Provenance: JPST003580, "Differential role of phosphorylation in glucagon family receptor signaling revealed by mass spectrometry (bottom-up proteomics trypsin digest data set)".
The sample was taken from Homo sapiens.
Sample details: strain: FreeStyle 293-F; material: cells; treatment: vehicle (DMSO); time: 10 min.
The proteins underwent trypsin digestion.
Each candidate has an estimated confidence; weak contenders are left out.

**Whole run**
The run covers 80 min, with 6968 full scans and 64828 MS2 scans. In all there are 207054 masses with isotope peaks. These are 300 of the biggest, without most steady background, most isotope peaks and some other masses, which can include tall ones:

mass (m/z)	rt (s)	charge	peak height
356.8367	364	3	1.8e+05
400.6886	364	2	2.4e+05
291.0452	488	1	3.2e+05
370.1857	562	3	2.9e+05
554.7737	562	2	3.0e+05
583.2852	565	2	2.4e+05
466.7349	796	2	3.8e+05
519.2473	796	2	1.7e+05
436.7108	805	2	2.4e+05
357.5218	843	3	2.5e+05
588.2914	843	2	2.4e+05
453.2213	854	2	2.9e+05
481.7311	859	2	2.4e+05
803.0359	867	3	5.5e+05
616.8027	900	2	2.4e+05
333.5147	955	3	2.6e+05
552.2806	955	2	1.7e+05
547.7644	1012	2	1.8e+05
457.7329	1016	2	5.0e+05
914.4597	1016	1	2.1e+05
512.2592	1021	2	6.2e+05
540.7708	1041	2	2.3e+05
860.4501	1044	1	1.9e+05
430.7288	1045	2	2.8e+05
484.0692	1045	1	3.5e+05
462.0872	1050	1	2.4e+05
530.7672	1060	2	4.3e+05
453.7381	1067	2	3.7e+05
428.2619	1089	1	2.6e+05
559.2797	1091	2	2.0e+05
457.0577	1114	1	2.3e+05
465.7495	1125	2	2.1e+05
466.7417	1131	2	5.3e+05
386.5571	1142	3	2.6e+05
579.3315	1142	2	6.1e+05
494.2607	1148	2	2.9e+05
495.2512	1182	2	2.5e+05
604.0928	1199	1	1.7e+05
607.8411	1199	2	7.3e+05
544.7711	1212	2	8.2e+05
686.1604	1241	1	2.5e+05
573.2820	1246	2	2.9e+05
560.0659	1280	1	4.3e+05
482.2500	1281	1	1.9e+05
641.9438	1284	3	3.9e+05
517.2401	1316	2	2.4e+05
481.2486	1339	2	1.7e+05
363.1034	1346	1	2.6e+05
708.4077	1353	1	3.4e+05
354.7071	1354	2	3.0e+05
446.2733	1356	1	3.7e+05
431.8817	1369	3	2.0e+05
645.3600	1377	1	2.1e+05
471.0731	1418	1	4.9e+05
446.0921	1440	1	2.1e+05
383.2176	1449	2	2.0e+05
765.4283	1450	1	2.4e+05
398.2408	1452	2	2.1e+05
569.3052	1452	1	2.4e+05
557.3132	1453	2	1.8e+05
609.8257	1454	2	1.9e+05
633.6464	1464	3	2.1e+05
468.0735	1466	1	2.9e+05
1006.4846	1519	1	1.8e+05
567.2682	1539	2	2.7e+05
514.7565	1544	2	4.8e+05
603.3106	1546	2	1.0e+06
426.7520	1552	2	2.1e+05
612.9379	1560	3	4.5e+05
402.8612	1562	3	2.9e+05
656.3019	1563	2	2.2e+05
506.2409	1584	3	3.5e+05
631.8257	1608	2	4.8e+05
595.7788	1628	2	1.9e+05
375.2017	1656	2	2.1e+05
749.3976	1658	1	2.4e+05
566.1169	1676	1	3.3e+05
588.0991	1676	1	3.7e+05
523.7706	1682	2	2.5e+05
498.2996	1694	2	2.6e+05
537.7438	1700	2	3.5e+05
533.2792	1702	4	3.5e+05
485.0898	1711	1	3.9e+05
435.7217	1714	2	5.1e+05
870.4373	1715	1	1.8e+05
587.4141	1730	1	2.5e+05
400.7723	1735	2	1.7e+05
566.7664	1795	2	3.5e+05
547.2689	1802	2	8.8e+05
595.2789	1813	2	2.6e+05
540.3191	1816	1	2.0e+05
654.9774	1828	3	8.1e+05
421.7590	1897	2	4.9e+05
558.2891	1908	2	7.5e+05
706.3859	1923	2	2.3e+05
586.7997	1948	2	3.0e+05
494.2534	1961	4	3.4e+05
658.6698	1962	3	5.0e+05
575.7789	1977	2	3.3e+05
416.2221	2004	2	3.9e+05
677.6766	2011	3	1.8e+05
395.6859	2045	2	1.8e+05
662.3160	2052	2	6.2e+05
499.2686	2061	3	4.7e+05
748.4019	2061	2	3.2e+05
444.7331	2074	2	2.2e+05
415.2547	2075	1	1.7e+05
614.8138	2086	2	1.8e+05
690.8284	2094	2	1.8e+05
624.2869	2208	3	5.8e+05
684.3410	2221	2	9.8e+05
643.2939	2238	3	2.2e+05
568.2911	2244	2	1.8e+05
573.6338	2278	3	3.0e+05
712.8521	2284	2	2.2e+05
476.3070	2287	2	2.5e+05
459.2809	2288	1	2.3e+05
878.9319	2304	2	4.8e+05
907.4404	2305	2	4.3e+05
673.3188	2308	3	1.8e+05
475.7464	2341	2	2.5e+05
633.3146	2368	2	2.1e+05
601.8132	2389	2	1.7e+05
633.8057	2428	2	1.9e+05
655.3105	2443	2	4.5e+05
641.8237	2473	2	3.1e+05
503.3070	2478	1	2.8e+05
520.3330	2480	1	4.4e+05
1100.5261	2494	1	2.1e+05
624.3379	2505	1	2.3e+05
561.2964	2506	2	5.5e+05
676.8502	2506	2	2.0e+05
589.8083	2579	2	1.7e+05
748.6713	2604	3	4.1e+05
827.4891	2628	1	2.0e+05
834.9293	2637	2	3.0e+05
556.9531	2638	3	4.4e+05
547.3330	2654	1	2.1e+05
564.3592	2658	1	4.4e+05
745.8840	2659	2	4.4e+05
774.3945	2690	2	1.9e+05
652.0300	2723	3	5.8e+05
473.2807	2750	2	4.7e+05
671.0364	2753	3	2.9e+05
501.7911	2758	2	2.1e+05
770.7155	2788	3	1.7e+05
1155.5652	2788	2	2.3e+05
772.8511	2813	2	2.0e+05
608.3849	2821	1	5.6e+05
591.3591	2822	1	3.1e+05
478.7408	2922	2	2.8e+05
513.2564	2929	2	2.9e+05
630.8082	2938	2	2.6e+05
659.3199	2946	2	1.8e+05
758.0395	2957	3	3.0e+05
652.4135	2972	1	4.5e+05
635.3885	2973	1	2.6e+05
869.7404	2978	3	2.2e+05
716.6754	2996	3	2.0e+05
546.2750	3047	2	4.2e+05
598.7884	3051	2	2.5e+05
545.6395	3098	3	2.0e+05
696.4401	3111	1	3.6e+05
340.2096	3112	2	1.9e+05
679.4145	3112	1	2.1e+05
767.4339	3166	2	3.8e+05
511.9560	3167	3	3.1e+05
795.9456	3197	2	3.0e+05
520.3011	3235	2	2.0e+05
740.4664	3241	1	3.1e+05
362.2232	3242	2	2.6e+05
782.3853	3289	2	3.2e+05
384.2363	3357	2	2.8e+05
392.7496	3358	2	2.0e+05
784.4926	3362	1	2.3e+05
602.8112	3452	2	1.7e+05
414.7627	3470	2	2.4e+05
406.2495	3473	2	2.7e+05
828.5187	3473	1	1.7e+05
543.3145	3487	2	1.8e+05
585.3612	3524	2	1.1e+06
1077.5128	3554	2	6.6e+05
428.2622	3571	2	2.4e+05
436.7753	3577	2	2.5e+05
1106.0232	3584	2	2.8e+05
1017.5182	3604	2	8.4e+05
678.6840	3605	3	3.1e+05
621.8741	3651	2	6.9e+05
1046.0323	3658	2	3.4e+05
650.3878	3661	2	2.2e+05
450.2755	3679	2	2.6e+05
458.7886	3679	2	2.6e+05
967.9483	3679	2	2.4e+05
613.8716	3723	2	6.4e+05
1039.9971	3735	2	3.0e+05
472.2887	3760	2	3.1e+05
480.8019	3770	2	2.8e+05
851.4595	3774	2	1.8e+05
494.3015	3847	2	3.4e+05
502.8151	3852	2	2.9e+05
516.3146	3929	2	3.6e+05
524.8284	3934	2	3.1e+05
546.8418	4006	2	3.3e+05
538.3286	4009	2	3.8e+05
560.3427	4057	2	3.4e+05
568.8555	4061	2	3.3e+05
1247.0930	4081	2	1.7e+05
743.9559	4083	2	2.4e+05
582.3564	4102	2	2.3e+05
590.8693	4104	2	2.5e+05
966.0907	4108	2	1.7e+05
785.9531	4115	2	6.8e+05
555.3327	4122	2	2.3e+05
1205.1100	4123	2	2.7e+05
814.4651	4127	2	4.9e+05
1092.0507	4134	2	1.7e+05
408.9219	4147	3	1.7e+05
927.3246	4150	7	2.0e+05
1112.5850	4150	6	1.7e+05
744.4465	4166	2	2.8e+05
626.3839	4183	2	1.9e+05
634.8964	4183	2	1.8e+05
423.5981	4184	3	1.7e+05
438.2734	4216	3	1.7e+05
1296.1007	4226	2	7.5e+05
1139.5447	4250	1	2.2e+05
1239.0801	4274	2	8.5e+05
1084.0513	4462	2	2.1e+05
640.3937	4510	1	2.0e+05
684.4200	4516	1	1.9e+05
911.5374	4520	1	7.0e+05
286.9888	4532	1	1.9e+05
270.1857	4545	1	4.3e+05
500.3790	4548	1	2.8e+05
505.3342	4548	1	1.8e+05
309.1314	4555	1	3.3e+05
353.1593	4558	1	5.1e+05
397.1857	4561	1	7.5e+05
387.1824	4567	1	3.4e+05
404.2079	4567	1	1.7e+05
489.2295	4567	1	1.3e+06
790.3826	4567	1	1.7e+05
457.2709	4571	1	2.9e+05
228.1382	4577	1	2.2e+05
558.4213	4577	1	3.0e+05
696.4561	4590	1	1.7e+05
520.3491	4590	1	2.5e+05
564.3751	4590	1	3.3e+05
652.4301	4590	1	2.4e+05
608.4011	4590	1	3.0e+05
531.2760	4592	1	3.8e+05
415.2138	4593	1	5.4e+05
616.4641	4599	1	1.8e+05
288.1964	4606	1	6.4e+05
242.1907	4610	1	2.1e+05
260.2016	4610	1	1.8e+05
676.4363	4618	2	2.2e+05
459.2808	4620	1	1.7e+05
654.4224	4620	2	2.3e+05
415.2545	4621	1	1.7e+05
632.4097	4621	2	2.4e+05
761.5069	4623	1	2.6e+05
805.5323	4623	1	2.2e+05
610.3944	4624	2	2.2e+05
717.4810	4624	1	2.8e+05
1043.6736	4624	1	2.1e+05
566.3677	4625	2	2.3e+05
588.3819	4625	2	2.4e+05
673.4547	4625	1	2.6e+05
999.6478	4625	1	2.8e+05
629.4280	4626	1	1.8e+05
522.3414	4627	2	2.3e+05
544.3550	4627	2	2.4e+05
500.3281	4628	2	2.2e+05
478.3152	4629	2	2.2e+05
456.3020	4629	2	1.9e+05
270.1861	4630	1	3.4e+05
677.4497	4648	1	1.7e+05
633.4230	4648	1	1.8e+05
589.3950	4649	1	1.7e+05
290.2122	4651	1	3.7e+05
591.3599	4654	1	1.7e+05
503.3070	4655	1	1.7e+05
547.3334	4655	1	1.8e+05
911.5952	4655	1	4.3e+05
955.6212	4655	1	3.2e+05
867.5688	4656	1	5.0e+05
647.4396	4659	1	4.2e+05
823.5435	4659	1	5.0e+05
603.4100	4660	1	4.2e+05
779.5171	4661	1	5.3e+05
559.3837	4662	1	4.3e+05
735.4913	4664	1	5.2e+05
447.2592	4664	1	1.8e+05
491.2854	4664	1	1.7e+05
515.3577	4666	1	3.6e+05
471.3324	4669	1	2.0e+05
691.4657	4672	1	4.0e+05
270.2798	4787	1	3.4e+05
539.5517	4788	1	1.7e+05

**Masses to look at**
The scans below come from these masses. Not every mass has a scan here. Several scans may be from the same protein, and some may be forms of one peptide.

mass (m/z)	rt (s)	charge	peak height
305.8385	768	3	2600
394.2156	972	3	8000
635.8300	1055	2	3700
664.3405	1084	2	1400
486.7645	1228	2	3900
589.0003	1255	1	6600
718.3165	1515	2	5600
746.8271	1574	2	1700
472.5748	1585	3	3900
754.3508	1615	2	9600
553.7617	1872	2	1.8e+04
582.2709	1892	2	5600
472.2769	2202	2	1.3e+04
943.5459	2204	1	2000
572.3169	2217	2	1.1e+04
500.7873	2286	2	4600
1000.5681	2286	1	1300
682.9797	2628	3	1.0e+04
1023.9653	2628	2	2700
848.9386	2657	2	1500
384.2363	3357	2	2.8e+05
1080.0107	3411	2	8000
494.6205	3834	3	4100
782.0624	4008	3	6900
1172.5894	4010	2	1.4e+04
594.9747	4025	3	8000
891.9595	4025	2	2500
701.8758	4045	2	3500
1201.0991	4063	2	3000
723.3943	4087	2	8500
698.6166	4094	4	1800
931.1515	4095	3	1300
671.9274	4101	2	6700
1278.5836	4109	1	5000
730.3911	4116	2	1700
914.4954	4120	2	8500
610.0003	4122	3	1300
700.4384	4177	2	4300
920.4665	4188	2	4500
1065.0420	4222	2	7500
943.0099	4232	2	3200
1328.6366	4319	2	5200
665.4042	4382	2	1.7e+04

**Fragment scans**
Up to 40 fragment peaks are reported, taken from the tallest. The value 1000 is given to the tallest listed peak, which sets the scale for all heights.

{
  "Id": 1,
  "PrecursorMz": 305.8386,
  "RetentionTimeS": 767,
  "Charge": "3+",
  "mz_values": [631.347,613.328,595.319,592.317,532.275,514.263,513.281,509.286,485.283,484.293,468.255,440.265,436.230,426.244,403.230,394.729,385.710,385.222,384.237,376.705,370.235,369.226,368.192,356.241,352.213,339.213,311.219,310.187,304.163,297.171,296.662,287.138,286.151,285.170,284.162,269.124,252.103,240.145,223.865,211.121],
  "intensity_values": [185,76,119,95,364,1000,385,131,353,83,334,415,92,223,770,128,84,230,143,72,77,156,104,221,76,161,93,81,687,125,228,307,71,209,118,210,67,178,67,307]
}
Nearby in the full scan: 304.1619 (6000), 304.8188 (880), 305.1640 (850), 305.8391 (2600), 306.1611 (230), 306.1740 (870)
Marked peaks:
mz,ion
403.230,y3
532.275,y4
631.347,y5
211.121,y5^3
285.170,b2
384.237,b3
513.281,b4
514.263,y4-H2O
613.328,y5-H2O
385.222,y6-H2O^2
385.710,y6-NH3^2
356.241,a3
485.283,a4
Best candidate: QRVEQQK
Assignment confidence: 0.30
From: Cilia- and flagella-associated protein 99 (CFAP99, D6REC4), if the peptide is right

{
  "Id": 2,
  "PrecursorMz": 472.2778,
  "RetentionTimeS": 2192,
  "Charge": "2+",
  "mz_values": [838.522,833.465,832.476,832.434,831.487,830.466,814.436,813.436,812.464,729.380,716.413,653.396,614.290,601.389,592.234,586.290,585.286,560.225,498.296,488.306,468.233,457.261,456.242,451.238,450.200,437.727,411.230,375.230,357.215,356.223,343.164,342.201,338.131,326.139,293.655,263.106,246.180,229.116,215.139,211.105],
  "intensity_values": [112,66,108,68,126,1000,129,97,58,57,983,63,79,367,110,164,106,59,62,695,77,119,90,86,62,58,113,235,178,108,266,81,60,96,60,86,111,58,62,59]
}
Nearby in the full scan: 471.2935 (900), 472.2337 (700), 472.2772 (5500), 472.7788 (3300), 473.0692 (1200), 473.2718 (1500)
Marked peaks:
mz,ion
246.180,y2
375.230,y3
488.306,y4
601.389,y5
716.413,y6
830.466,y7
343.164,b3
456.242,b4
357.215,y3-H2O
812.464,y7-H2O
813.436,y7-NH3
211.105,b2-NH3
326.139,b3-NH3
229.116,DI internal
342.201,DII internal
Best candidate: INDIIEVK
Assignment confidence: 0.99
From: Unconventional myosin-Id (MYO1D, O94832)

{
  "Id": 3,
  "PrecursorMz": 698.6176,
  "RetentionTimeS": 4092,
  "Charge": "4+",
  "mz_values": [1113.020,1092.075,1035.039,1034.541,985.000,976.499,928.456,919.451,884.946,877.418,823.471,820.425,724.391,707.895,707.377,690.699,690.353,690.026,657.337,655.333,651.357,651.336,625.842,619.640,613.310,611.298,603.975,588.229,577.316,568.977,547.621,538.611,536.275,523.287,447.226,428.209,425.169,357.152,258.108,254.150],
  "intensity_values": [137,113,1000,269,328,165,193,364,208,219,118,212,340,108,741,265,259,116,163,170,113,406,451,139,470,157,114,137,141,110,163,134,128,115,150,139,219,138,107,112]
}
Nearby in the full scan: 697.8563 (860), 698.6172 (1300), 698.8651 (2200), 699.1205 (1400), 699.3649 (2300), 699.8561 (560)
Marked peaks:
mz,ion
611.298,y6
724.391,y7
823.471,y8
707.377,b5
625.842,b10^2
820.425,b13^2
884.946,b14^2
928.456,b15^2
985.000,b16^2
1034.541,b17^2
690.026,b17^3
536.275,y5-H2O
690.353,b5-NH3
919.451,b15-H2O^2
976.499,b16-NH3^2
655.333,PEESLV internal
Best candidate: HHYLRPSLFVYPEESLVIGSSTLF
Assignment confidence: 0.90
From: X-ray repair cross-complementing protein 6 (XRCC6, P12956)

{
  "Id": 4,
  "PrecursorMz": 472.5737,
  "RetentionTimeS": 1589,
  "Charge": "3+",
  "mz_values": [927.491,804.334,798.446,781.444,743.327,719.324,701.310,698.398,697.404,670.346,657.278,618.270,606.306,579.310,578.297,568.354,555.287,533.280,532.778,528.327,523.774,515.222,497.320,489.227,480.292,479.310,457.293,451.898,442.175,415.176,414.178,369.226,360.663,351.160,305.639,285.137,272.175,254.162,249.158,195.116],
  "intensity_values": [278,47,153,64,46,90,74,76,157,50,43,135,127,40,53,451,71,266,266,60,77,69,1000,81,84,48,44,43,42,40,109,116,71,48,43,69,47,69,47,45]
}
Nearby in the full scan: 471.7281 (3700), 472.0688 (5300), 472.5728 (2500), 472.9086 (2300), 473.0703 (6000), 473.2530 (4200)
Marked peaks:
mz,ion
497.320,y4
568.354,y5
697.404,y6
798.446,y7
927.491,y8
532.778,y9^2
606.306,y10^2
489.227,b3
618.270,b4
719.324,b5
479.310,y4-H2O
480.292,y4-NH3
523.774,y9-H2O^2
701.310,b5-H2O
351.160,b5-H2O^2
254.162,PR internal
285.137,FH internal
414.178,FHE internal
515.222,FHET internal
533.280,y9^2 13C
Best candidate: (+57.02)-FFHETEAPRPK
Assignment confidence: 0.85
From: NADH dehydrogenase [ubiquinone] 1 alpha subcomplex subunit 6 (NDUFA6, P56556)

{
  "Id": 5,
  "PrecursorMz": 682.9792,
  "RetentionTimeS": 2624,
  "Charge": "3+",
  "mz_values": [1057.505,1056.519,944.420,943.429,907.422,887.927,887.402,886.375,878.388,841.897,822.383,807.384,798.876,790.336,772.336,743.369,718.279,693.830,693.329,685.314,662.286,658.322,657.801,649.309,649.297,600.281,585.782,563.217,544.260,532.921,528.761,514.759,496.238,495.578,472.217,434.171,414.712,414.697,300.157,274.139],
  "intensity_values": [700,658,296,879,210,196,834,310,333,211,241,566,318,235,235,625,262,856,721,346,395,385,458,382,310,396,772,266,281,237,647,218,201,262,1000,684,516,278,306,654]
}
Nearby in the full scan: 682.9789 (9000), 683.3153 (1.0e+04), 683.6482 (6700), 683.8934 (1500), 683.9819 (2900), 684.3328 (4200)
Marked peaks:
mz,ion
274.139,y3
434.171,y4
563.217,y5
662.286,y6
790.336,y8
600.281,b5
414.697,b7^2
943.429,b8
472.217,b8^2
1056.519,b9
528.761,b9^2
585.782,b10^2
657.801,b12^2
693.329,b13^2
807.384,b15^2
887.402,b16^2
772.336,y8-H2O
649.297,b12-NH3^2
798.876,b15-NH3^2
878.388,b16-H2O^2
300.157,AVE internal
693.830,b13^2 13C
Best candidate: HPHDIIDDINSGAVEC(+57.02)PAS
Assignment confidence: 0.99
From: Large ribosomal subunit protein uL11 (RPL12, P30050)

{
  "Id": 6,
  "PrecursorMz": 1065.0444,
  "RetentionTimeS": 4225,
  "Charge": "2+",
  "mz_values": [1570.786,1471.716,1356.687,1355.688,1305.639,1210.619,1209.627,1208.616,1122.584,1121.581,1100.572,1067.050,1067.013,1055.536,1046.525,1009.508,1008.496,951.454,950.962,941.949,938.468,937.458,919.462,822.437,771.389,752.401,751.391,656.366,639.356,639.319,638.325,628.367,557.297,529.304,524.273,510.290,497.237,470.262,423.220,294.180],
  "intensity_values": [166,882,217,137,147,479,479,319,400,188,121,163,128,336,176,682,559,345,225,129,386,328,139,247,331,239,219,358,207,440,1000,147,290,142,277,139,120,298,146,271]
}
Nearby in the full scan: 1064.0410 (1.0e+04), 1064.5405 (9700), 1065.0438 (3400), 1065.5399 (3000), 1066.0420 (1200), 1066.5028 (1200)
Marked peaks:
mz,ion
919.462,y8
557.297,b5
1210.619,b11
Best candidate: HKGHPQDPLLSQFSAMAHK
Assignment confidence: 0.50
Could also be: YLNYRIHTSPSQSYRSR isolated at M+1 (prob. 0.15)
More than one peptide fits the precursor and some of the fragments.
From: Gem-associated protein 4 (GEMIN4, P57678), if the peptide is right

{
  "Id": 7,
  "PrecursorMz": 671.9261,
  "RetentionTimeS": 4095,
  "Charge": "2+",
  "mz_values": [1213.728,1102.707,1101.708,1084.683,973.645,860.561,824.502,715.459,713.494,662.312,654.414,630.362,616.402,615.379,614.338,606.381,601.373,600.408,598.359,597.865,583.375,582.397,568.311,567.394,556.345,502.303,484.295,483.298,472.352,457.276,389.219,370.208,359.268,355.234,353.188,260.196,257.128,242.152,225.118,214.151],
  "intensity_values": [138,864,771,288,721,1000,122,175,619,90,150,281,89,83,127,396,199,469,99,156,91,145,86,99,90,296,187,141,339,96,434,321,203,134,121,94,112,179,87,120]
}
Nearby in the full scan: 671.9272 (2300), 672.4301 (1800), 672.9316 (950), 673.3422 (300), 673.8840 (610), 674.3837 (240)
Marked peaks:
mz,ion
260.196,y2
359.268,y3
472.352,y4
600.408,y5
713.494,y6
860.561,y7
973.645,y8
1101.708,y9
615.379,y10^2
242.152,b2
370.208,b3
483.298,b4
630.362,b5
583.375,y5-NH3
1084.683,y9-NH3
353.188,b3-NH3
214.151,a2
355.234,IQL internal
389.219,QLF internal
502.303,QLFI internal
1102.707,y9 13C
Best candidate: LQQLFIQLVLK
Assignment confidence: 0.99
From: Unconventional myosin-Id (MYO1D, O94832)

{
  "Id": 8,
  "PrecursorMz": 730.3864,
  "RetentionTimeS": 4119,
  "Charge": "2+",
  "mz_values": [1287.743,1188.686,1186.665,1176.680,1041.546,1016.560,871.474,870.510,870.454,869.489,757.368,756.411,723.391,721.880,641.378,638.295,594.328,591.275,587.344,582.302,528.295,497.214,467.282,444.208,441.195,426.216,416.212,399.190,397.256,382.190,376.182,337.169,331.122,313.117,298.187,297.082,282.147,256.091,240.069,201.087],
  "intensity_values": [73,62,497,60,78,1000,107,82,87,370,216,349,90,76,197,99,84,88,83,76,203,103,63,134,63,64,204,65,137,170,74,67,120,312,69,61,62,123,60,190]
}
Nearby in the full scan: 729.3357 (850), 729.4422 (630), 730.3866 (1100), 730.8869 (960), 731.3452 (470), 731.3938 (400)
Marked peaks:
mz,ion
397.256,y3
528.295,y4
641.378,y5
756.411,y6
869.489,y7
1016.560,y8
1186.665,y10
331.122,b3
444.208,b4
591.275,b5
256.091,b2-H2O
313.117,b3-H2O
416.212,a4
382.190,LMH internal
497.214,DLMH internal
Best candidate: (+57.02)-DTGIFLDLMHLK
Assignment confidence: 0.70
From: X-ray repair cross-complementing protein 6 (XRCC6, P12956), if the peptide is right

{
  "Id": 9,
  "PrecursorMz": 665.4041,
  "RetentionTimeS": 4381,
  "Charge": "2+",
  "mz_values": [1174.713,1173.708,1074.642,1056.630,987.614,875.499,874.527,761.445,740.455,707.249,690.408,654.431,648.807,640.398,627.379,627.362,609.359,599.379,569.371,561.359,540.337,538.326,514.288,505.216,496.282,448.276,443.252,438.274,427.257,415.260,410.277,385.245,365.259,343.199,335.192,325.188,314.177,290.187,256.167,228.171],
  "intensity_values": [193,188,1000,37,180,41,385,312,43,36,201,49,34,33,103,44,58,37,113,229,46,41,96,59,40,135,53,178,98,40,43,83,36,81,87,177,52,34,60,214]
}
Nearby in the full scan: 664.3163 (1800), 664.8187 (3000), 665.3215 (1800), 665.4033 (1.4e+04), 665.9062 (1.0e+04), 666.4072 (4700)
Marked peaks:
mz,ion
335.192,y3
448.276,y4
561.359,y5
690.408,y6
761.445,y7
874.527,y8
987.614,y9
1074.642,y10
1173.708,y11
256.167,b2
343.199,b3
569.371,b5
640.398,b6
1056.630,y10-H2O
325.188,b3-H2O
438.274,b4-H2O
228.171,a2
385.245,SIIA internal
427.257,IIAE internal
443.252,ELLS internal
1174.713,y11 13C
Best candidate: (+57.02)-VVSIIAELLSTK
Assignment confidence: 0.80
From: Unconventional myosin-Id (MYO1D, O94832), if the peptide is right

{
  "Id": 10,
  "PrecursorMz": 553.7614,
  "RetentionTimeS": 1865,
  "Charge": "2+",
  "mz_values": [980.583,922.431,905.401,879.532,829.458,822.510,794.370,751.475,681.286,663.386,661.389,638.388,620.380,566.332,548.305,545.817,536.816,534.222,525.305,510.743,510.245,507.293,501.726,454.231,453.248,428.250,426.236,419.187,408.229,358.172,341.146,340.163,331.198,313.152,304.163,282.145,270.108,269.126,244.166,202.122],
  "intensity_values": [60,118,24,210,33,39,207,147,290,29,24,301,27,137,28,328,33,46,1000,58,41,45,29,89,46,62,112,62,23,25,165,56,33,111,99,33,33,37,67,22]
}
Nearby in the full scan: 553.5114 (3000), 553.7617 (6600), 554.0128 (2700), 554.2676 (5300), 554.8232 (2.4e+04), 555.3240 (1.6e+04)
Marked peaks:
mz,ion
304.163,y2
419.187,y3
534.222,y4
681.286,y5
341.146,y5^2
794.370,y6
922.431,y7
510.245,y8^2
313.152,b3
426.236,b4
905.401,y7-NH3
408.229,b4-H2O
Best candidate: SPQIFDDER
Assignment confidence: 0.99
From: Unconventional myosin-Id (MYO1D, O94832)

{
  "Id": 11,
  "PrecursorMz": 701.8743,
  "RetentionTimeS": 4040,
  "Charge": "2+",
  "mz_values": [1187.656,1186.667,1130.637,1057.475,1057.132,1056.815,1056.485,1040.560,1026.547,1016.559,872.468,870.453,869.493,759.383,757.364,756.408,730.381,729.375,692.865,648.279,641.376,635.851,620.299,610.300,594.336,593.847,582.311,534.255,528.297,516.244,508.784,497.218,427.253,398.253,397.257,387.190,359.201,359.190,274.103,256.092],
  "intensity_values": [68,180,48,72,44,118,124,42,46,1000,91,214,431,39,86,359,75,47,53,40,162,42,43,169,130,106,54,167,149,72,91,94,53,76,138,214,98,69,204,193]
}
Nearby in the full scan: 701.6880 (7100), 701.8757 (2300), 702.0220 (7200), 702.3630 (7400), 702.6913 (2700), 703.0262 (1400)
Marked peaks:
mz,ion
397.257,y3
528.297,y4
641.376,y5
756.408,y6
869.493,y7
1016.559,y8
508.784,y8^2
1186.667,y10
274.103,b3
387.190,b4
534.255,b5
635.851,y11-NH3^2
256.092,b3-H2O
516.244,b5-H2O
359.190,a4
692.865,parent-H2O^2
497.218,DLMH internal
Best candidate: DTGIFLDLMHLK
Assignment confidence: 0.99
From: X-ray repair cross-complementing protein 6 (XRCC6, P12956)

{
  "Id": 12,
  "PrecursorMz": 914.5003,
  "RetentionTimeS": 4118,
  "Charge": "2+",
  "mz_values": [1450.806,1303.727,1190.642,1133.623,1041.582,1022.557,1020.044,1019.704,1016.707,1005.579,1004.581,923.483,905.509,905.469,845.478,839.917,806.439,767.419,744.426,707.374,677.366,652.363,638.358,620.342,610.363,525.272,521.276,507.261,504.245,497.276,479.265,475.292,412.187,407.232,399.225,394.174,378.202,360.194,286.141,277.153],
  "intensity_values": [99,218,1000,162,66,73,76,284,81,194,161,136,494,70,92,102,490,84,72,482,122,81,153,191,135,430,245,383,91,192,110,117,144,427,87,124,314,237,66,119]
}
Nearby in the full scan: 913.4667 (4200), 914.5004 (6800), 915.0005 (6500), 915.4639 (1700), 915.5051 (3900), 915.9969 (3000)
Marked peaks:
mz,ion
407.232,y3
521.276,y4
620.342,y5
707.374,y6
806.439,y7
905.509,y8
1004.581,y9
1133.623,y10
1190.642,y11
1303.727,y12
652.363,y12^2
1450.806,y13
277.153,b2
378.202,b3
525.272,b4
638.358,b5
923.483,b8
1022.557,b9
504.245,y4-NH3
767.419,y14-H2O^2
360.194,b3-H2O
507.261,b4-H2O
677.366,b6-H2O
905.469,b8-H2O
497.276,a4
610.363,a5
286.141,GEV internal
394.174,YTF-H2O internal
399.225,IGEV internal
412.187,YTF internal
1005.579,y9 13C
Best candidate: IYTFIGEVVVSVNPYK
Assignment confidence: 0.99
From: Unconventional myosin-Id (MYO1D, O94832)

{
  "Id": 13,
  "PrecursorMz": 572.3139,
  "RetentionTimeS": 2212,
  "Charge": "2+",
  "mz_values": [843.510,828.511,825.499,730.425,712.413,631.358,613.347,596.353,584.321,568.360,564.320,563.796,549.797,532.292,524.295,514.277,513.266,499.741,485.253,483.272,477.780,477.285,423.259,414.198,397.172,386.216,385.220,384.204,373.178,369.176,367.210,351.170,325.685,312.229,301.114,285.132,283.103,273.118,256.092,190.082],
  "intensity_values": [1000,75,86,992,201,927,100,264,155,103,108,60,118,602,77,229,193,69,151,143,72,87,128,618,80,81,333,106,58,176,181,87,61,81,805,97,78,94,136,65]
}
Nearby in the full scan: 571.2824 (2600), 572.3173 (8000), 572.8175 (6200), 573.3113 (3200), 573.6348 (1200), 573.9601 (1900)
Marked peaks:
mz,ion
385.220,y3
532.292,y4
631.358,y5
730.425,y6
843.510,y7
301.114,b2
414.198,b3
513.266,b4
367.210,y3-H2O
514.277,y4-H2O
613.347,y5-H2O
712.413,y6-H2O
825.499,y7-H2O
477.285,y8-H2O^2
477.780,y8-NH3^2
283.103,b2-H2O
397.172,b3-NH3
273.118,a2
563.796,parent-NH3^2
312.229,LVV internal
384.204,VFH internal
483.272,VVFH internal
485.253,VFHT internal
Best candidate: (+57.02)-DQLVVFHTK
Assignment confidence: 0.70
From: Unconventional myosin-Id (MYO1D, O94832), if the peptide is right

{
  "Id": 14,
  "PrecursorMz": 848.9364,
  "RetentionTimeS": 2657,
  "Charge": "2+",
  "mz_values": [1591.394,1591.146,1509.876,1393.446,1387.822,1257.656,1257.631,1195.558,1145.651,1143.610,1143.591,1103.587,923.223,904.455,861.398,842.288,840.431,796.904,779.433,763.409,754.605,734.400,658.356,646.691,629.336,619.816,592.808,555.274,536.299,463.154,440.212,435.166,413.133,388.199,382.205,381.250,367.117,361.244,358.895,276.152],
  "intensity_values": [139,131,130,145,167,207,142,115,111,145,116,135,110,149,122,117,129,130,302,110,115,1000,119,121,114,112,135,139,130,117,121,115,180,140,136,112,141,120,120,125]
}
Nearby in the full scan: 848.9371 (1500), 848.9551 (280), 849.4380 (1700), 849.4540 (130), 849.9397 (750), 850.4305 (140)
Marked peaks:
mz,ion
276.152,y2
779.433,y6
1143.610,y9
1257.656,y11
629.336,y11^2
734.400,y13^2
440.212,b4
1195.558,b11
840.431,parent-NH3^2
Best candidate: (+57.02)-GDPIGGHINNYLLEK
Assignment confidence: 0.40
From: Unconventional myosin-Id (MYO1D, O94832), if the peptide is right

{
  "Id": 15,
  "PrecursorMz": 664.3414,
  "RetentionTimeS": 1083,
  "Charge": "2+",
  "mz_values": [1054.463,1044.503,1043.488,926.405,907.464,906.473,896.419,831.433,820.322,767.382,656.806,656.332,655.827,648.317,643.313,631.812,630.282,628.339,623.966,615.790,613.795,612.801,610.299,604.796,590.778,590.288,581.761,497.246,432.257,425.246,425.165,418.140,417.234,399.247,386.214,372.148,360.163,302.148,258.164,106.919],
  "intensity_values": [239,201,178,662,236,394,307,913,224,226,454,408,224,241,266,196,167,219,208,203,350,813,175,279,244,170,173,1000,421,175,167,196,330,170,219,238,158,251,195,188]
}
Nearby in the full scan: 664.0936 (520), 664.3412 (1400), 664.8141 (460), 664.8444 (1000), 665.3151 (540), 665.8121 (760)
Marked peaks:
mz,ion
432.257,y4
831.433,y8
497.246,b4
767.382,b7
896.419,b8
302.148,y3-NH3
655.827,parent-NH3^2
Best candidate: (+57.02)-RAPDQAAEIGSR
Assignment confidence: 0.30
From: Mitochondrial import inner membrane translocase subunit TIM50 (TIMM50, Q3ZCQ8), if the peptide is right

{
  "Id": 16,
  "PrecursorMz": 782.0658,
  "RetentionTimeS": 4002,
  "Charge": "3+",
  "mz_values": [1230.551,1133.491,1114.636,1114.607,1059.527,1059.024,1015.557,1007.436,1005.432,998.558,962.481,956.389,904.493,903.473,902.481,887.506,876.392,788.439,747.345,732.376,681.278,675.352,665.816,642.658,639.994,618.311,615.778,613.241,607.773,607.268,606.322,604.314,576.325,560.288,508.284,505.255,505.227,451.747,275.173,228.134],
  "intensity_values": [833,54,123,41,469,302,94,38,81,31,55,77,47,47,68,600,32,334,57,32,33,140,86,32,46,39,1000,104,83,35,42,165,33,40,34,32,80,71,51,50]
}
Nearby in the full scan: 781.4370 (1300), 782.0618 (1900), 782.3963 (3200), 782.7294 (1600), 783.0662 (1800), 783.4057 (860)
Marked peaks:
mz,ion
275.173,y2
505.227,y4
618.311,y5
747.345,y6
876.392,y7
1005.432,y8
1133.491,y9
1230.551,y10
615.778,y10^2
1059.024,y18^2
228.134,b2
732.376,b6
902.481,b8
1015.557,b9
1114.636,b10
607.268,y10-NH3^2
604.314,PPYFV internal
675.352,PPYFVA internal
1059.527,y18^2 13C
Best candidate: NIPPYFVALVPQEEELDDQK
Assignment confidence: 0.99
From: X-ray repair cross-complementing protein 6 (XRCC6, P12956)

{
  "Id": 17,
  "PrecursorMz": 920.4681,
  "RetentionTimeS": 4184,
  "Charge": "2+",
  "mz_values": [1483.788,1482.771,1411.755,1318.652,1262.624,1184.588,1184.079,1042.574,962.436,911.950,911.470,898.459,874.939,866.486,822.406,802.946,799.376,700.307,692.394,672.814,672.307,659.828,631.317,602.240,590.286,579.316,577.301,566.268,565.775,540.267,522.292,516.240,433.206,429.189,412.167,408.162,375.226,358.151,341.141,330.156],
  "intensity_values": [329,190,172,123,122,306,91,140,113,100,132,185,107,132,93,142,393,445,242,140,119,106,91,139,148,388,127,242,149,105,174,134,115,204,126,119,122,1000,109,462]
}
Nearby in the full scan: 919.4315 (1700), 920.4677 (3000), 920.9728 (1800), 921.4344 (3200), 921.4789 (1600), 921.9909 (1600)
Marked peaks:
mz,ion
375.226,y3
522.292,y4
579.316,y5
692.394,y6
1411.755,y13
1482.771,y14
358.151,b2
429.189,b3
700.307,b6
799.376,b7
962.436,b8
631.317,b11^2
1318.652,b12
659.828,b12^2
516.240,b9-H2O^2
565.775,b10-H2O^2
330.156,a2
672.307,a6
911.470,parent-H2O^2
911.950,parent-NH3^2
433.206,GFID internal
Best candidate: H(+57.02)YAGDVVYSVIGFIDK
Assignment confidence: 0.35
Could also be: (+57.02)-HYAGDVVYSVIGFIDK (prob. 0.30)
The peaks do not settle the modification site.
From: Unconventional myosin-Id (MYO1D, O94832), if the peptide is right

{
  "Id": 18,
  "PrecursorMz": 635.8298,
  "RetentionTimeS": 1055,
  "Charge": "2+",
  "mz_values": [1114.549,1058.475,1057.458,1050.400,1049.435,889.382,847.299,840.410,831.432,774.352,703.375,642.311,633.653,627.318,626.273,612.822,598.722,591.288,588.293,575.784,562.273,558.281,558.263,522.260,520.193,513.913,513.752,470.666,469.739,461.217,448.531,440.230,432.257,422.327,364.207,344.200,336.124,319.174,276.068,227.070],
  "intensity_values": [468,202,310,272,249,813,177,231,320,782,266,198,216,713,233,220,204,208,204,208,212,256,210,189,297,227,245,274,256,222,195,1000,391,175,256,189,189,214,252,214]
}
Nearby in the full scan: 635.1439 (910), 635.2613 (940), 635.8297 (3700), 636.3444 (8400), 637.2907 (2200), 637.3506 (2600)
Marked peaks:
mz,ion
319.174,y3
432.257,y4
703.375,y7
831.432,y8
522.260,y10^2
1114.549,y11
440.230,b4
513.752,y10-NH3^2
627.318,parent-NH3^2
Best candidate: RAPDQAAEIGSR
Assignment confidence: 0.99
From: Mitochondrial import inner membrane translocase subunit TIM50 (TIMM50, Q3ZCQ8)

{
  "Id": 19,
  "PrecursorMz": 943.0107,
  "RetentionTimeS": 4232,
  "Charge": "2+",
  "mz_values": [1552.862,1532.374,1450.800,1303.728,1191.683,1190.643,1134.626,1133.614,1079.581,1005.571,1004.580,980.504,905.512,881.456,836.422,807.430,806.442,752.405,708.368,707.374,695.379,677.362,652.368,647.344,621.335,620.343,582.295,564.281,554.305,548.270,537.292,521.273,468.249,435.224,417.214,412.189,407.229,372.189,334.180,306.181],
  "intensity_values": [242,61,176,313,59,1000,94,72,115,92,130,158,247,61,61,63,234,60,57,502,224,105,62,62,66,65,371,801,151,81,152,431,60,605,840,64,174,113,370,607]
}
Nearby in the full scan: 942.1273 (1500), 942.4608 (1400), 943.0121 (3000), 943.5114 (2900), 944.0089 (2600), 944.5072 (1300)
Compared with scan 12, the neutral mass is about 57.02 Da heavier. The peaks in common include scan 12's y7, y8, y9, y10, y11, y12, y12^2 and y13. Shifted by that mass: scan 12's b2 to 334.180, b3 to 435.224, b4 to 582.295, b5 to 695.379, b8 to 980.504.
Marked peaks:
mz,ion
407.229,y3
521.273,y4
620.343,y5
707.374,y6
806.442,y7
905.512,y8
1004.580,y9
1133.614,y10
1190.643,y11
1303.728,y12
652.368,y12^2
1450.800,y13
334.180,b2
435.224,b3
582.295,b4
695.379,b5
752.405,b6
980.504,b8
1079.581,b9
417.214,b3-H2O
564.281,b4-H2O
677.362,b5-H2O
306.181,a2
412.189,YTF internal
1134.626,y10 13C
Best candidate: (+57.02)-IYTFIGEVVVSVNPYK
Assignment confidence: 0.75
From: Unconventional myosin-Id (MYO1D, O94832), if the peptide is right

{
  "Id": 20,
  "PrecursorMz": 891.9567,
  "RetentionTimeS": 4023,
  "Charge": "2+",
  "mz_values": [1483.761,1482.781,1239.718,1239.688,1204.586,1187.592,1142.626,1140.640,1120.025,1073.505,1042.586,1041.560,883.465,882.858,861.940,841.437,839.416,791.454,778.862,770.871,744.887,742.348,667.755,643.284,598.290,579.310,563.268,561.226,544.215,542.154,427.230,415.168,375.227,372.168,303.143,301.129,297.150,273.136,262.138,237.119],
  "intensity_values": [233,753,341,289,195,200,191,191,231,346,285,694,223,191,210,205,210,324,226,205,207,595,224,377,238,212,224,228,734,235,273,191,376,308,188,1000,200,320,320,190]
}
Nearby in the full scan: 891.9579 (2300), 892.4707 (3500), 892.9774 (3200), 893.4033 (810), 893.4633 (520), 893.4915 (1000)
Marked peaks:
mz,ion
262.138,y2
375.227,y3
579.310,y5
791.454,y7
1041.560,y9
1140.640,y10
1239.688,y11
1482.781,y14
301.129,b2
372.168,b3
544.215,b5
643.284,b6
742.348,b7
1204.586,b11
1073.505,b10-H2O
273.136,a2
Best candidate: HYAGDVVYSVIGFIDK
Assignment confidence: 0.99
From: Unconventional myosin-Id (MYO1D, O94832)

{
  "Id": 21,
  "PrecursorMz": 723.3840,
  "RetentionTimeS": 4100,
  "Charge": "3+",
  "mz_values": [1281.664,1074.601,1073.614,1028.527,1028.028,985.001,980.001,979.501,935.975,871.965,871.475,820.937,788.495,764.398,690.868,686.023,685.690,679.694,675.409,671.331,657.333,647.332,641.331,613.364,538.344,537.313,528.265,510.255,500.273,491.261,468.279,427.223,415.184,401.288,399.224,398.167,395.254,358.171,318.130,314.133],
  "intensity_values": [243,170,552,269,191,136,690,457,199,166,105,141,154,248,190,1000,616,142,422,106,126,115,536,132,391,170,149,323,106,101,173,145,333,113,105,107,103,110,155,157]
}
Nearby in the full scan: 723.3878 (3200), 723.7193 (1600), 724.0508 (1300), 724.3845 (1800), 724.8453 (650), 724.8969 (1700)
Marked peaks:
mz,ion
401.288,y3
538.344,y4
675.409,y5
788.495,y6
468.279,y7^2
1281.664,y10
641.331,y10^2
690.868,y11^2
764.398,y12^2
820.937,y13^2
871.475,y14^2
935.975,y15^2
979.501,y16^2
1028.028,y17^2
685.690,y17^3
427.223,b4
528.265,b5
510.255,b5-H2O
399.224,a4
500.273,a5
314.133,PSE internal
318.130,SET internal
415.184,PSET internal
686.023,y17^3 13C
980.001,y16^2 13C
1028.527,y17^2 13C
Best candidate: LPSETIFVGC(+57.02)EFLHHLLR
Assignment confidence: 0.99
From: Gem-associated protein 4 (GEMIN4, P57678)

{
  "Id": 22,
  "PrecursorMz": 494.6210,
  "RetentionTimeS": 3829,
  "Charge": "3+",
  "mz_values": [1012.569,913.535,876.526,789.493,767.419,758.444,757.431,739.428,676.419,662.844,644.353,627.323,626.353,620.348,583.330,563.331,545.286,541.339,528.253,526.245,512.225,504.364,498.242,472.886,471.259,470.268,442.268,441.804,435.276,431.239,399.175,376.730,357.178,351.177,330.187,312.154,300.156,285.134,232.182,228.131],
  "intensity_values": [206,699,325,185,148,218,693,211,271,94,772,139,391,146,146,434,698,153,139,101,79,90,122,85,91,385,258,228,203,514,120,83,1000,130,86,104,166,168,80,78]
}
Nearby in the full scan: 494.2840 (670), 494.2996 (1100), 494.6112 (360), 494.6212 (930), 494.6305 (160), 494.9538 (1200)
Marked peaks:
mz,ion
431.239,y3
545.286,y4
644.353,y5
757.431,y6
913.535,y8
563.331,y10^2
228.131,b2
357.178,b3
470.268,b4
626.353,b6
528.253,y4-NH3
627.323,y5-NH3
442.268,a4
285.134,HF internal
300.156,GEL internal
351.177,VNH internal
Best candidate: (+57.02)-IGELVGVLVNHFK
Assignment confidence: 0.75
From: Unconventional myosin-Id (MYO1D, O94832), if the peptide is right

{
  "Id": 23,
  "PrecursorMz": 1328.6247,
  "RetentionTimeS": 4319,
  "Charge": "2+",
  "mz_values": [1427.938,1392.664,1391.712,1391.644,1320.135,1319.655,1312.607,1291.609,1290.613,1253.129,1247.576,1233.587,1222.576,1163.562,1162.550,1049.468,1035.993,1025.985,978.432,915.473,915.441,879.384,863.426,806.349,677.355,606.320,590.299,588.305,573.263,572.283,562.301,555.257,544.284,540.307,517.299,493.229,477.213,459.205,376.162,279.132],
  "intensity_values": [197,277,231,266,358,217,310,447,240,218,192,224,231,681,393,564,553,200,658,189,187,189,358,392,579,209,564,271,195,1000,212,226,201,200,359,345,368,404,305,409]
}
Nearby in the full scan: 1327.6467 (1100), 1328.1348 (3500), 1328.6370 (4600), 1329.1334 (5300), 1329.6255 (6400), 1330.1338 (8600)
Marked peaks:
mz,ion
806.349,y7
978.432,y9
1049.468,y10
1162.550,y11
1233.587,y12
1290.613,y13
1391.644,y14
1025.985,y19^2
493.229,b4
606.320,b5
677.355,b6
863.426,b7
588.305,b5-H2O
1247.576,b10-H2O
Best candidate: TIYDIAWC(+57.02)Q(+0.98)LTGALATAC(+57.02)GDDAIR
Assignment confidence: 0.55
Could also be: TIYDIAWC(+57.02)QLTGALATAC(+57.02)GDDAIR isolated at M+1 (prob. 0.30)
A deamidated peptide is hard to tell from a heavier isotope of the unmodified one.
From: Probable cytosolic iron-sulfur protein assembly protein CIAO1 (CIAO1, O76071)

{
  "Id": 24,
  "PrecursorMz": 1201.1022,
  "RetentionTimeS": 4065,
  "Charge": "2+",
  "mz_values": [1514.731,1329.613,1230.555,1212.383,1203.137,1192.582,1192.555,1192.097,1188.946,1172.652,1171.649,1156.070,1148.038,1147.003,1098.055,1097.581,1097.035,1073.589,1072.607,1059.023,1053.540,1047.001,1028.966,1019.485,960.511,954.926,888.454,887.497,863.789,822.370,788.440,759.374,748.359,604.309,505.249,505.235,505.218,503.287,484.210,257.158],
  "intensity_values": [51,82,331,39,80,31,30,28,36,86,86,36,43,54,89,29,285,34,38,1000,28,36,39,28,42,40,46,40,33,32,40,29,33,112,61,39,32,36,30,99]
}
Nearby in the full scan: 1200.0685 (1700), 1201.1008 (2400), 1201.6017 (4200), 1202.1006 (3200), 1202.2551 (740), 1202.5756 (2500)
Marked peaks:
mz,ion
505.218,y4
1230.555,y10
1329.613,y11
1059.023,y18^2
888.454,b7
1171.649,b10
748.359,y13-H2O^2
257.158,a2
1192.097,parent-H2O^2
1192.582,parent-NH3^2
604.309,PPYFV internal
1172.652,b10 13C
Best candidate: (+57.02)-NIPPYFVALVPQEEELDDQK
Assignment confidence: 0.40
From: X-ray repair cross-complementing protein 6 (XRCC6, P12956), if the peptide is right

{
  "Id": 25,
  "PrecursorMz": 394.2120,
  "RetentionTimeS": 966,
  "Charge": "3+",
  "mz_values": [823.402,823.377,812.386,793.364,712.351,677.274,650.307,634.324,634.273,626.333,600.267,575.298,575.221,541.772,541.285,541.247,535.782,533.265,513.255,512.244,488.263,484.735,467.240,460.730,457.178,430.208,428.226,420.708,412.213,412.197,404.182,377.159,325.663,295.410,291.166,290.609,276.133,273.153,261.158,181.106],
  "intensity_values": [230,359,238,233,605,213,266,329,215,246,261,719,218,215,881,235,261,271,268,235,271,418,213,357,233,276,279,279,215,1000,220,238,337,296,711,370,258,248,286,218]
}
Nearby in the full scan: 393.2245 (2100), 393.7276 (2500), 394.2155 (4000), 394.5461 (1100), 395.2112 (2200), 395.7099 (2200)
Marked peaks:
mz,ion
291.166,y3
428.226,y4
575.298,y5
712.351,y6
420.708,y7^2
484.735,y9^2
541.285,y10^2
273.153,y3-H2O
823.377,y7-NH3
412.197,y7-NH3^2
Best candidate: VLGAQHFHSGK
Assignment confidence: 0.99
From: E3 ubiquitin-protein ligase TRIM21 (TRIM21, P19474)

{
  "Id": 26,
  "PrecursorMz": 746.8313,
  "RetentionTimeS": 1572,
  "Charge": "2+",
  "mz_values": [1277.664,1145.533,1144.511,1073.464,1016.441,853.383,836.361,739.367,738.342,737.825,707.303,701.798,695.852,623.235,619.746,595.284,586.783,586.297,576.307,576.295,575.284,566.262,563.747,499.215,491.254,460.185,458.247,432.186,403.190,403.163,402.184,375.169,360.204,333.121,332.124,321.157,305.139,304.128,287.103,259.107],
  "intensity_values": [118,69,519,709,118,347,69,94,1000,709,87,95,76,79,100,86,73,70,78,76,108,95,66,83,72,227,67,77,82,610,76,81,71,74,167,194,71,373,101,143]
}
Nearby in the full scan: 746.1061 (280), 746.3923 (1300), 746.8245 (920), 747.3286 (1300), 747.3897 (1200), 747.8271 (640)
Marked peaks: none made
Best candidate: none found

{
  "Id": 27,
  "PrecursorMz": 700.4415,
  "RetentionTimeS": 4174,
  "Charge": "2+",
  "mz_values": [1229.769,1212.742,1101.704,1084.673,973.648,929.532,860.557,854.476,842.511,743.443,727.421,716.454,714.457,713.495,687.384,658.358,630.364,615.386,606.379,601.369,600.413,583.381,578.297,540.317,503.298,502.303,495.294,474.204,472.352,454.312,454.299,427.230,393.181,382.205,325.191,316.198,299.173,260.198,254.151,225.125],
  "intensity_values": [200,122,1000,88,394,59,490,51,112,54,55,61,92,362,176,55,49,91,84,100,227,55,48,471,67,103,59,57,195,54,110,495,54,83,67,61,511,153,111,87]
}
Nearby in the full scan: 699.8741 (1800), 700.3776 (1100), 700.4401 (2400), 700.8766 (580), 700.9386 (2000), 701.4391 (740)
Compared with scan 7, the neutral mass is about 57.03 Da heavier. The peaks in common include that scan's y2, y4, y5, y6, y7, y8, y9 and y10^2. Moved by the same mass: that scan's b3 to 427.230, b4 to 540.317, b5 to 687.384.
Marked peaks:
mz,ion
260.198,y2
472.352,y4
600.413,y5
713.495,y6
860.557,y7
973.648,y8
1101.704,y9
1229.769,y10
615.386,y10^2
299.173,b2
427.230,b3
540.317,b4
687.384,b5
583.381,y5-NH3
1084.673,y9-NH3
1212.742,y10-NH3
502.303,QLFI internal
Best candidate: (+57.02)-LQQLFIQLVLK
Assignment confidence: 0.90
From: Unconventional myosin-Id (MYO1D, O94832)

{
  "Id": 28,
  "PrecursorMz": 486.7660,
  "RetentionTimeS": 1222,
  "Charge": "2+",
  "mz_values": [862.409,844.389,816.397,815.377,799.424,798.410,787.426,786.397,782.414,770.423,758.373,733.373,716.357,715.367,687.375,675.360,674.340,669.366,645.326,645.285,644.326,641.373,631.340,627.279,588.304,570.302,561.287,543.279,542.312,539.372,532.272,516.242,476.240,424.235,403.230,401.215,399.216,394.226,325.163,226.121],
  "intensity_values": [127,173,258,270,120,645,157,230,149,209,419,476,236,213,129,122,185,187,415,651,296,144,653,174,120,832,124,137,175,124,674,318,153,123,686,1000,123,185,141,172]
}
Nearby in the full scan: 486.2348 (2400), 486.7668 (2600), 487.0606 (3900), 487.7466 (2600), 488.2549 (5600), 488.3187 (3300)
Marked peaks:
mz,ion
403.230,y3
532.272,y4
631.340,y5
394.226,y6^2
570.302,b4
770.423,y6-NH3
325.163,b2-NH3
424.235,b3-NH3
Best candidate: (+57.02)-QRVEQQK
Assignment confidence: 0.60
From: Cilia- and flagella-associated protein 99 (CFAP99, D6REC4), if the peptide is right

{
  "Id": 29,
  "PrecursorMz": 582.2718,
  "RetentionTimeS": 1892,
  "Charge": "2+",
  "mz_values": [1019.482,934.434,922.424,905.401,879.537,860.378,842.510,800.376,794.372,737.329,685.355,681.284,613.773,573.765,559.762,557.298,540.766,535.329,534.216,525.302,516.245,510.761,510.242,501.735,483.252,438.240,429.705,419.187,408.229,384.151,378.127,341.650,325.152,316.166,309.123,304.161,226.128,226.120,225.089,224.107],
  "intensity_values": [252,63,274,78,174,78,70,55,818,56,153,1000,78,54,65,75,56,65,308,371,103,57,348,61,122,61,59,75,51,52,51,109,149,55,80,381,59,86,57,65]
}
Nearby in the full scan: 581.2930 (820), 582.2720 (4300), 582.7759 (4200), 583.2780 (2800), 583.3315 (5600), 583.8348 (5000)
Against scan 10, the neutral mass is about 57.02 Da heavier. Shared peaks include that scan's y2, y3, y4, y5, y6, y7 and y8^2. Shifted by that mass: that scan's b4 to 483.252.
Marked peaks:
mz,ion
304.161,y2
419.187,y3
534.216,y4
681.284,y5
794.372,y6
922.424,y7
1019.482,y8
510.242,y8^2
483.252,b4
860.378,b7
905.401,y7-NH3
501.735,y8-NH3^2
226.120,PQ internal
378.127,FDD internal
Best candidate: (+57.02)-SPQIFDDER
Assignment confidence: 0.85
From: Unconventional myosin-Id (MYO1D, O94832)

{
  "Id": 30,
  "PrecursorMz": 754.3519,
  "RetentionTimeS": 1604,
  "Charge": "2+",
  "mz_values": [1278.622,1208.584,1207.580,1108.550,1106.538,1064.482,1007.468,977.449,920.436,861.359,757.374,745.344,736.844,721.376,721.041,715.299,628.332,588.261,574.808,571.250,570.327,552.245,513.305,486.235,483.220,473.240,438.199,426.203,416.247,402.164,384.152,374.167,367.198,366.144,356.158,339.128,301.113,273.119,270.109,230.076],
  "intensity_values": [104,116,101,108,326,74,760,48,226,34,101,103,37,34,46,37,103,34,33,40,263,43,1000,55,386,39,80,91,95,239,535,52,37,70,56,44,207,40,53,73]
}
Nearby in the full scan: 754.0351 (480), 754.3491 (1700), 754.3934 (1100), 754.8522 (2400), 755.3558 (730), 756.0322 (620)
Marked peaks:
mz,ion
416.247,y4
513.305,y5
628.332,y6
757.374,y7
920.436,y8
1007.468,y9
1106.538,y10
1207.580,y11
1278.622,y12
230.076,b2
301.113,b3
402.164,b4
588.261,b6
384.152,b4-H2O
483.220,b5-H2O
273.119,a3
374.167,a4
745.344,parent-H2O^2
367.198,PPTA internal
1208.584,y11 13C
Best candidate: (+57.02)-GDATVSYEDPPTAK
Assignment confidence: 0.75
From: RNA-binding protein EWS (EWSR1, Q01844), if the peptide is right

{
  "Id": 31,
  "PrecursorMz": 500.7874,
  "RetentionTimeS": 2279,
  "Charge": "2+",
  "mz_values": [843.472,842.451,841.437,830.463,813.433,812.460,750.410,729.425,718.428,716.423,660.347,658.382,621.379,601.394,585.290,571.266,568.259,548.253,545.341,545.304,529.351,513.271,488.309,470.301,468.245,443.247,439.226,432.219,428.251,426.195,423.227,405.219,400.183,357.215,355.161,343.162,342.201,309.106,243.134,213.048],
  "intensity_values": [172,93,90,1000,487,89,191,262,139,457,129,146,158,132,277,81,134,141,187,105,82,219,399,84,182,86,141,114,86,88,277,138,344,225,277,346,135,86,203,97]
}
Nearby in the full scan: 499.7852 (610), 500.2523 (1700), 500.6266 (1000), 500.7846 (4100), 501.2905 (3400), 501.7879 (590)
Relative to scan 2, the neutral mass is about 57.02 Da heavier. Shared peaks include that scan's y4, y5, y6 and y7. Shifted by that mass: that scan's b3 to 400.183, b4 to 513.271.
Marked peaks:
mz,ion
488.309,y4
601.394,y5
716.423,y6
830.463,y7
400.183,b3
513.271,b4
357.215,y3-H2O
470.301,y4-H2O
812.460,y7-H2O
813.433,y7-NH3
243.134,IE internal
342.201,DII internal
343.162,NDI internal
Best candidate: (+57.02)-INDIIEVK
Assignment confidence: 0.90
From: Unconventional myosin-Id (MYO1D, O94832)

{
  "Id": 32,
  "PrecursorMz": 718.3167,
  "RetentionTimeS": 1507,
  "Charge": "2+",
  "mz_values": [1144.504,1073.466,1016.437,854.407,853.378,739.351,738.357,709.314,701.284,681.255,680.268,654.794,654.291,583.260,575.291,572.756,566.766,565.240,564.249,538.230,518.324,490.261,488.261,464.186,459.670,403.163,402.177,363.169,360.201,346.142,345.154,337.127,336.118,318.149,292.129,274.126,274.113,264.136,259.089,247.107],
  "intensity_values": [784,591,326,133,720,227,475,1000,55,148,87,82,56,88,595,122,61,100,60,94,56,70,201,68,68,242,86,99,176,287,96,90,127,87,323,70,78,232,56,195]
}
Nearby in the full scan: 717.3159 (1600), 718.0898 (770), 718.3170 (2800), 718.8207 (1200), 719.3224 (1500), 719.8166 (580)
Marked peaks:
mz,ion
360.201,y3
488.261,y4
575.291,y5
738.357,y6
853.378,y7
1016.437,y8
1073.466,y9
1144.504,y10
572.756,y10^2
654.291,y11^2
292.129,b2
363.169,b3
583.260,b5
564.249,y10-NH3^2
345.154,b3-H2O
346.142,b3-NH3
402.177,b4-H2O
403.163,b4-NH3
565.240,b5-H2O
680.268,b6-H2O
681.255,b6-NH3
264.136,a2
709.314,parent-H2O^2
336.118,GYD internal
654.794,y11^2 13C
Best candidate: QYAGYDYSQQGR
Assignment confidence: 0.99
From: Protein YIPF5 (YIPF5, Q969M3)

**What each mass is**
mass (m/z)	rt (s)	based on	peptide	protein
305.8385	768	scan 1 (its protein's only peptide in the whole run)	QRVEQQK (only a guess)	CFAP99, if the peptide is right (rests on one peptide)
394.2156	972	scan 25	VLGAQHFHSGK	TRIM21
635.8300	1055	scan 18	RAPDQAAEIGSR	TIMM50
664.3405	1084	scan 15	(+57.02)-RAPDQAAEIGSR (only a guess)	TIMM50, if the peptide is right
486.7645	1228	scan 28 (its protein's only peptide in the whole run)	(+57.02)-QRVEQQK (uncertain)	CFAP99, if the peptide is right (rests on one peptide)
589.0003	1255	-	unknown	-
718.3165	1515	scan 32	QYAGYDYSQQGR	YIPF5
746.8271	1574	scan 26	unknown	-
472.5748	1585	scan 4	(+57.02)-FFHETEAPRPK	NDUFA6
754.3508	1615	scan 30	(+57.02)-GDATVSYEDPPTAK (uncertain)	EWSR1, if the peptide is right
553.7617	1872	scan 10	SPQIFDDER	MYO1D
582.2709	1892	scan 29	(+57.02)-SPQIFDDER	MYO1D
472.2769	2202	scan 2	INDIIEVK	MYO1D
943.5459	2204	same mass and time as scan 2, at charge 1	INDIIEVK	MYO1D
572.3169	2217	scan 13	(+57.02)-DQLVVFHTK (uncertain)	MYO1D, if the peptide is right
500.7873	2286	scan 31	(+57.02)-INDIIEVK	MYO1D
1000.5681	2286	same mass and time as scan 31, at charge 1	(+57.02)-INDIIEVK	MYO1D
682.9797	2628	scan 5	HPHDIIDDINSGAVEC(+57.02)PAS	RPL12
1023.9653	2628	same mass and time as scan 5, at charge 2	HPHDIIDDINSGAVEC(+57.02)PAS	RPL12
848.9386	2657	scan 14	(+57.02)-GDPIGGHINNYLLEK (only a guess)	MYO1D, if the peptide is right
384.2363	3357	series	probably a PEG-type polymer or detergent, in a series with steps of C2H4O	-
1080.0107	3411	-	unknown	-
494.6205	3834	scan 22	(+57.02)-IGELVGVLVNHFK (uncertain)	MYO1D, if the peptide is right
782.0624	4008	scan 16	NIPPYFVALVPQEEELDDQK	XRCC6
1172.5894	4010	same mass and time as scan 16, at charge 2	NIPPYFVALVPQEEELDDQK	XRCC6
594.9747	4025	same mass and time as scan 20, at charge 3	HYAGDVVYSVIGFIDK	MYO1D
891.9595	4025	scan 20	HYAGDVVYSVIGFIDK	MYO1D
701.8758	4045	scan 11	DTGIFLDLMHLK	XRCC6
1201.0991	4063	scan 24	(+57.02)-NIPPYFVALVPQEEELDDQK (only a guess)	XRCC6, if the peptide is right
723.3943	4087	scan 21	LPSETIFVGC(+57.02)EFLHHLLR	GEMIN4
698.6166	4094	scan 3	HHYLRPSLFVYPEESLVIGSSTLF	XRCC6
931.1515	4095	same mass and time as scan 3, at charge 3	HHYLRPSLFVYPEESLVIGSSTLF	XRCC6
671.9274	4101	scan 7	LQQLFIQLVLK	MYO1D
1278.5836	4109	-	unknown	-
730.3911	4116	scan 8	(+57.02)-DTGIFLDLMHLK (uncertain)	XRCC6, if the peptide is right
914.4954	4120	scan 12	IYTFIGEVVVSVNPYK	MYO1D
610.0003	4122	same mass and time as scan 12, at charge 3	IYTFIGEVVVSVNPYK	MYO1D
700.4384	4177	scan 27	(+57.02)-LQQLFIQLVLK	MYO1D
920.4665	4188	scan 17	H(+57.02)YAGDVVYSVIGFIDK (only a guess)	MYO1D, if the peptide is right
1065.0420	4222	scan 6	HKGHPQDPLLSQFSAMAHK (only a guess)	GEMIN4, if the peptide is right
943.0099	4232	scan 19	(+57.02)-IYTFIGEVVVSVNPYK (uncertain)	MYO1D, if the peptide is right
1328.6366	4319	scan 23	TIYDIAWC(+57.02)Q(+0.98)LTGALATAC(+57.02)GDDAIR (uncertain)	CIAO1
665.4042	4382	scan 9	(+57.02)-VVSIIAELLSTK (uncertain)	MYO1D, if the peptide is right

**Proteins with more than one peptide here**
- Scans 2, 7, 10, 12, 20, 27, 29 and 31: 5 peptides of Unconventional myosin-Id (MYO1D, O94832). These scans cover residues 38-53, 359-366, 407-417, 507-522 and 597-605 of its 1006 residues. Scans 9, 13, 14, 17, 19 and 22 may belong here too.
- Scans 3, 11 and 16: 3 peptides of X-ray repair cross-complementing protein 6 (XRCC6, P12956). These scans cover residues 195-206, 359-382 and 405-424 of its 609 residues. Scans 8 and 24 may belong here too.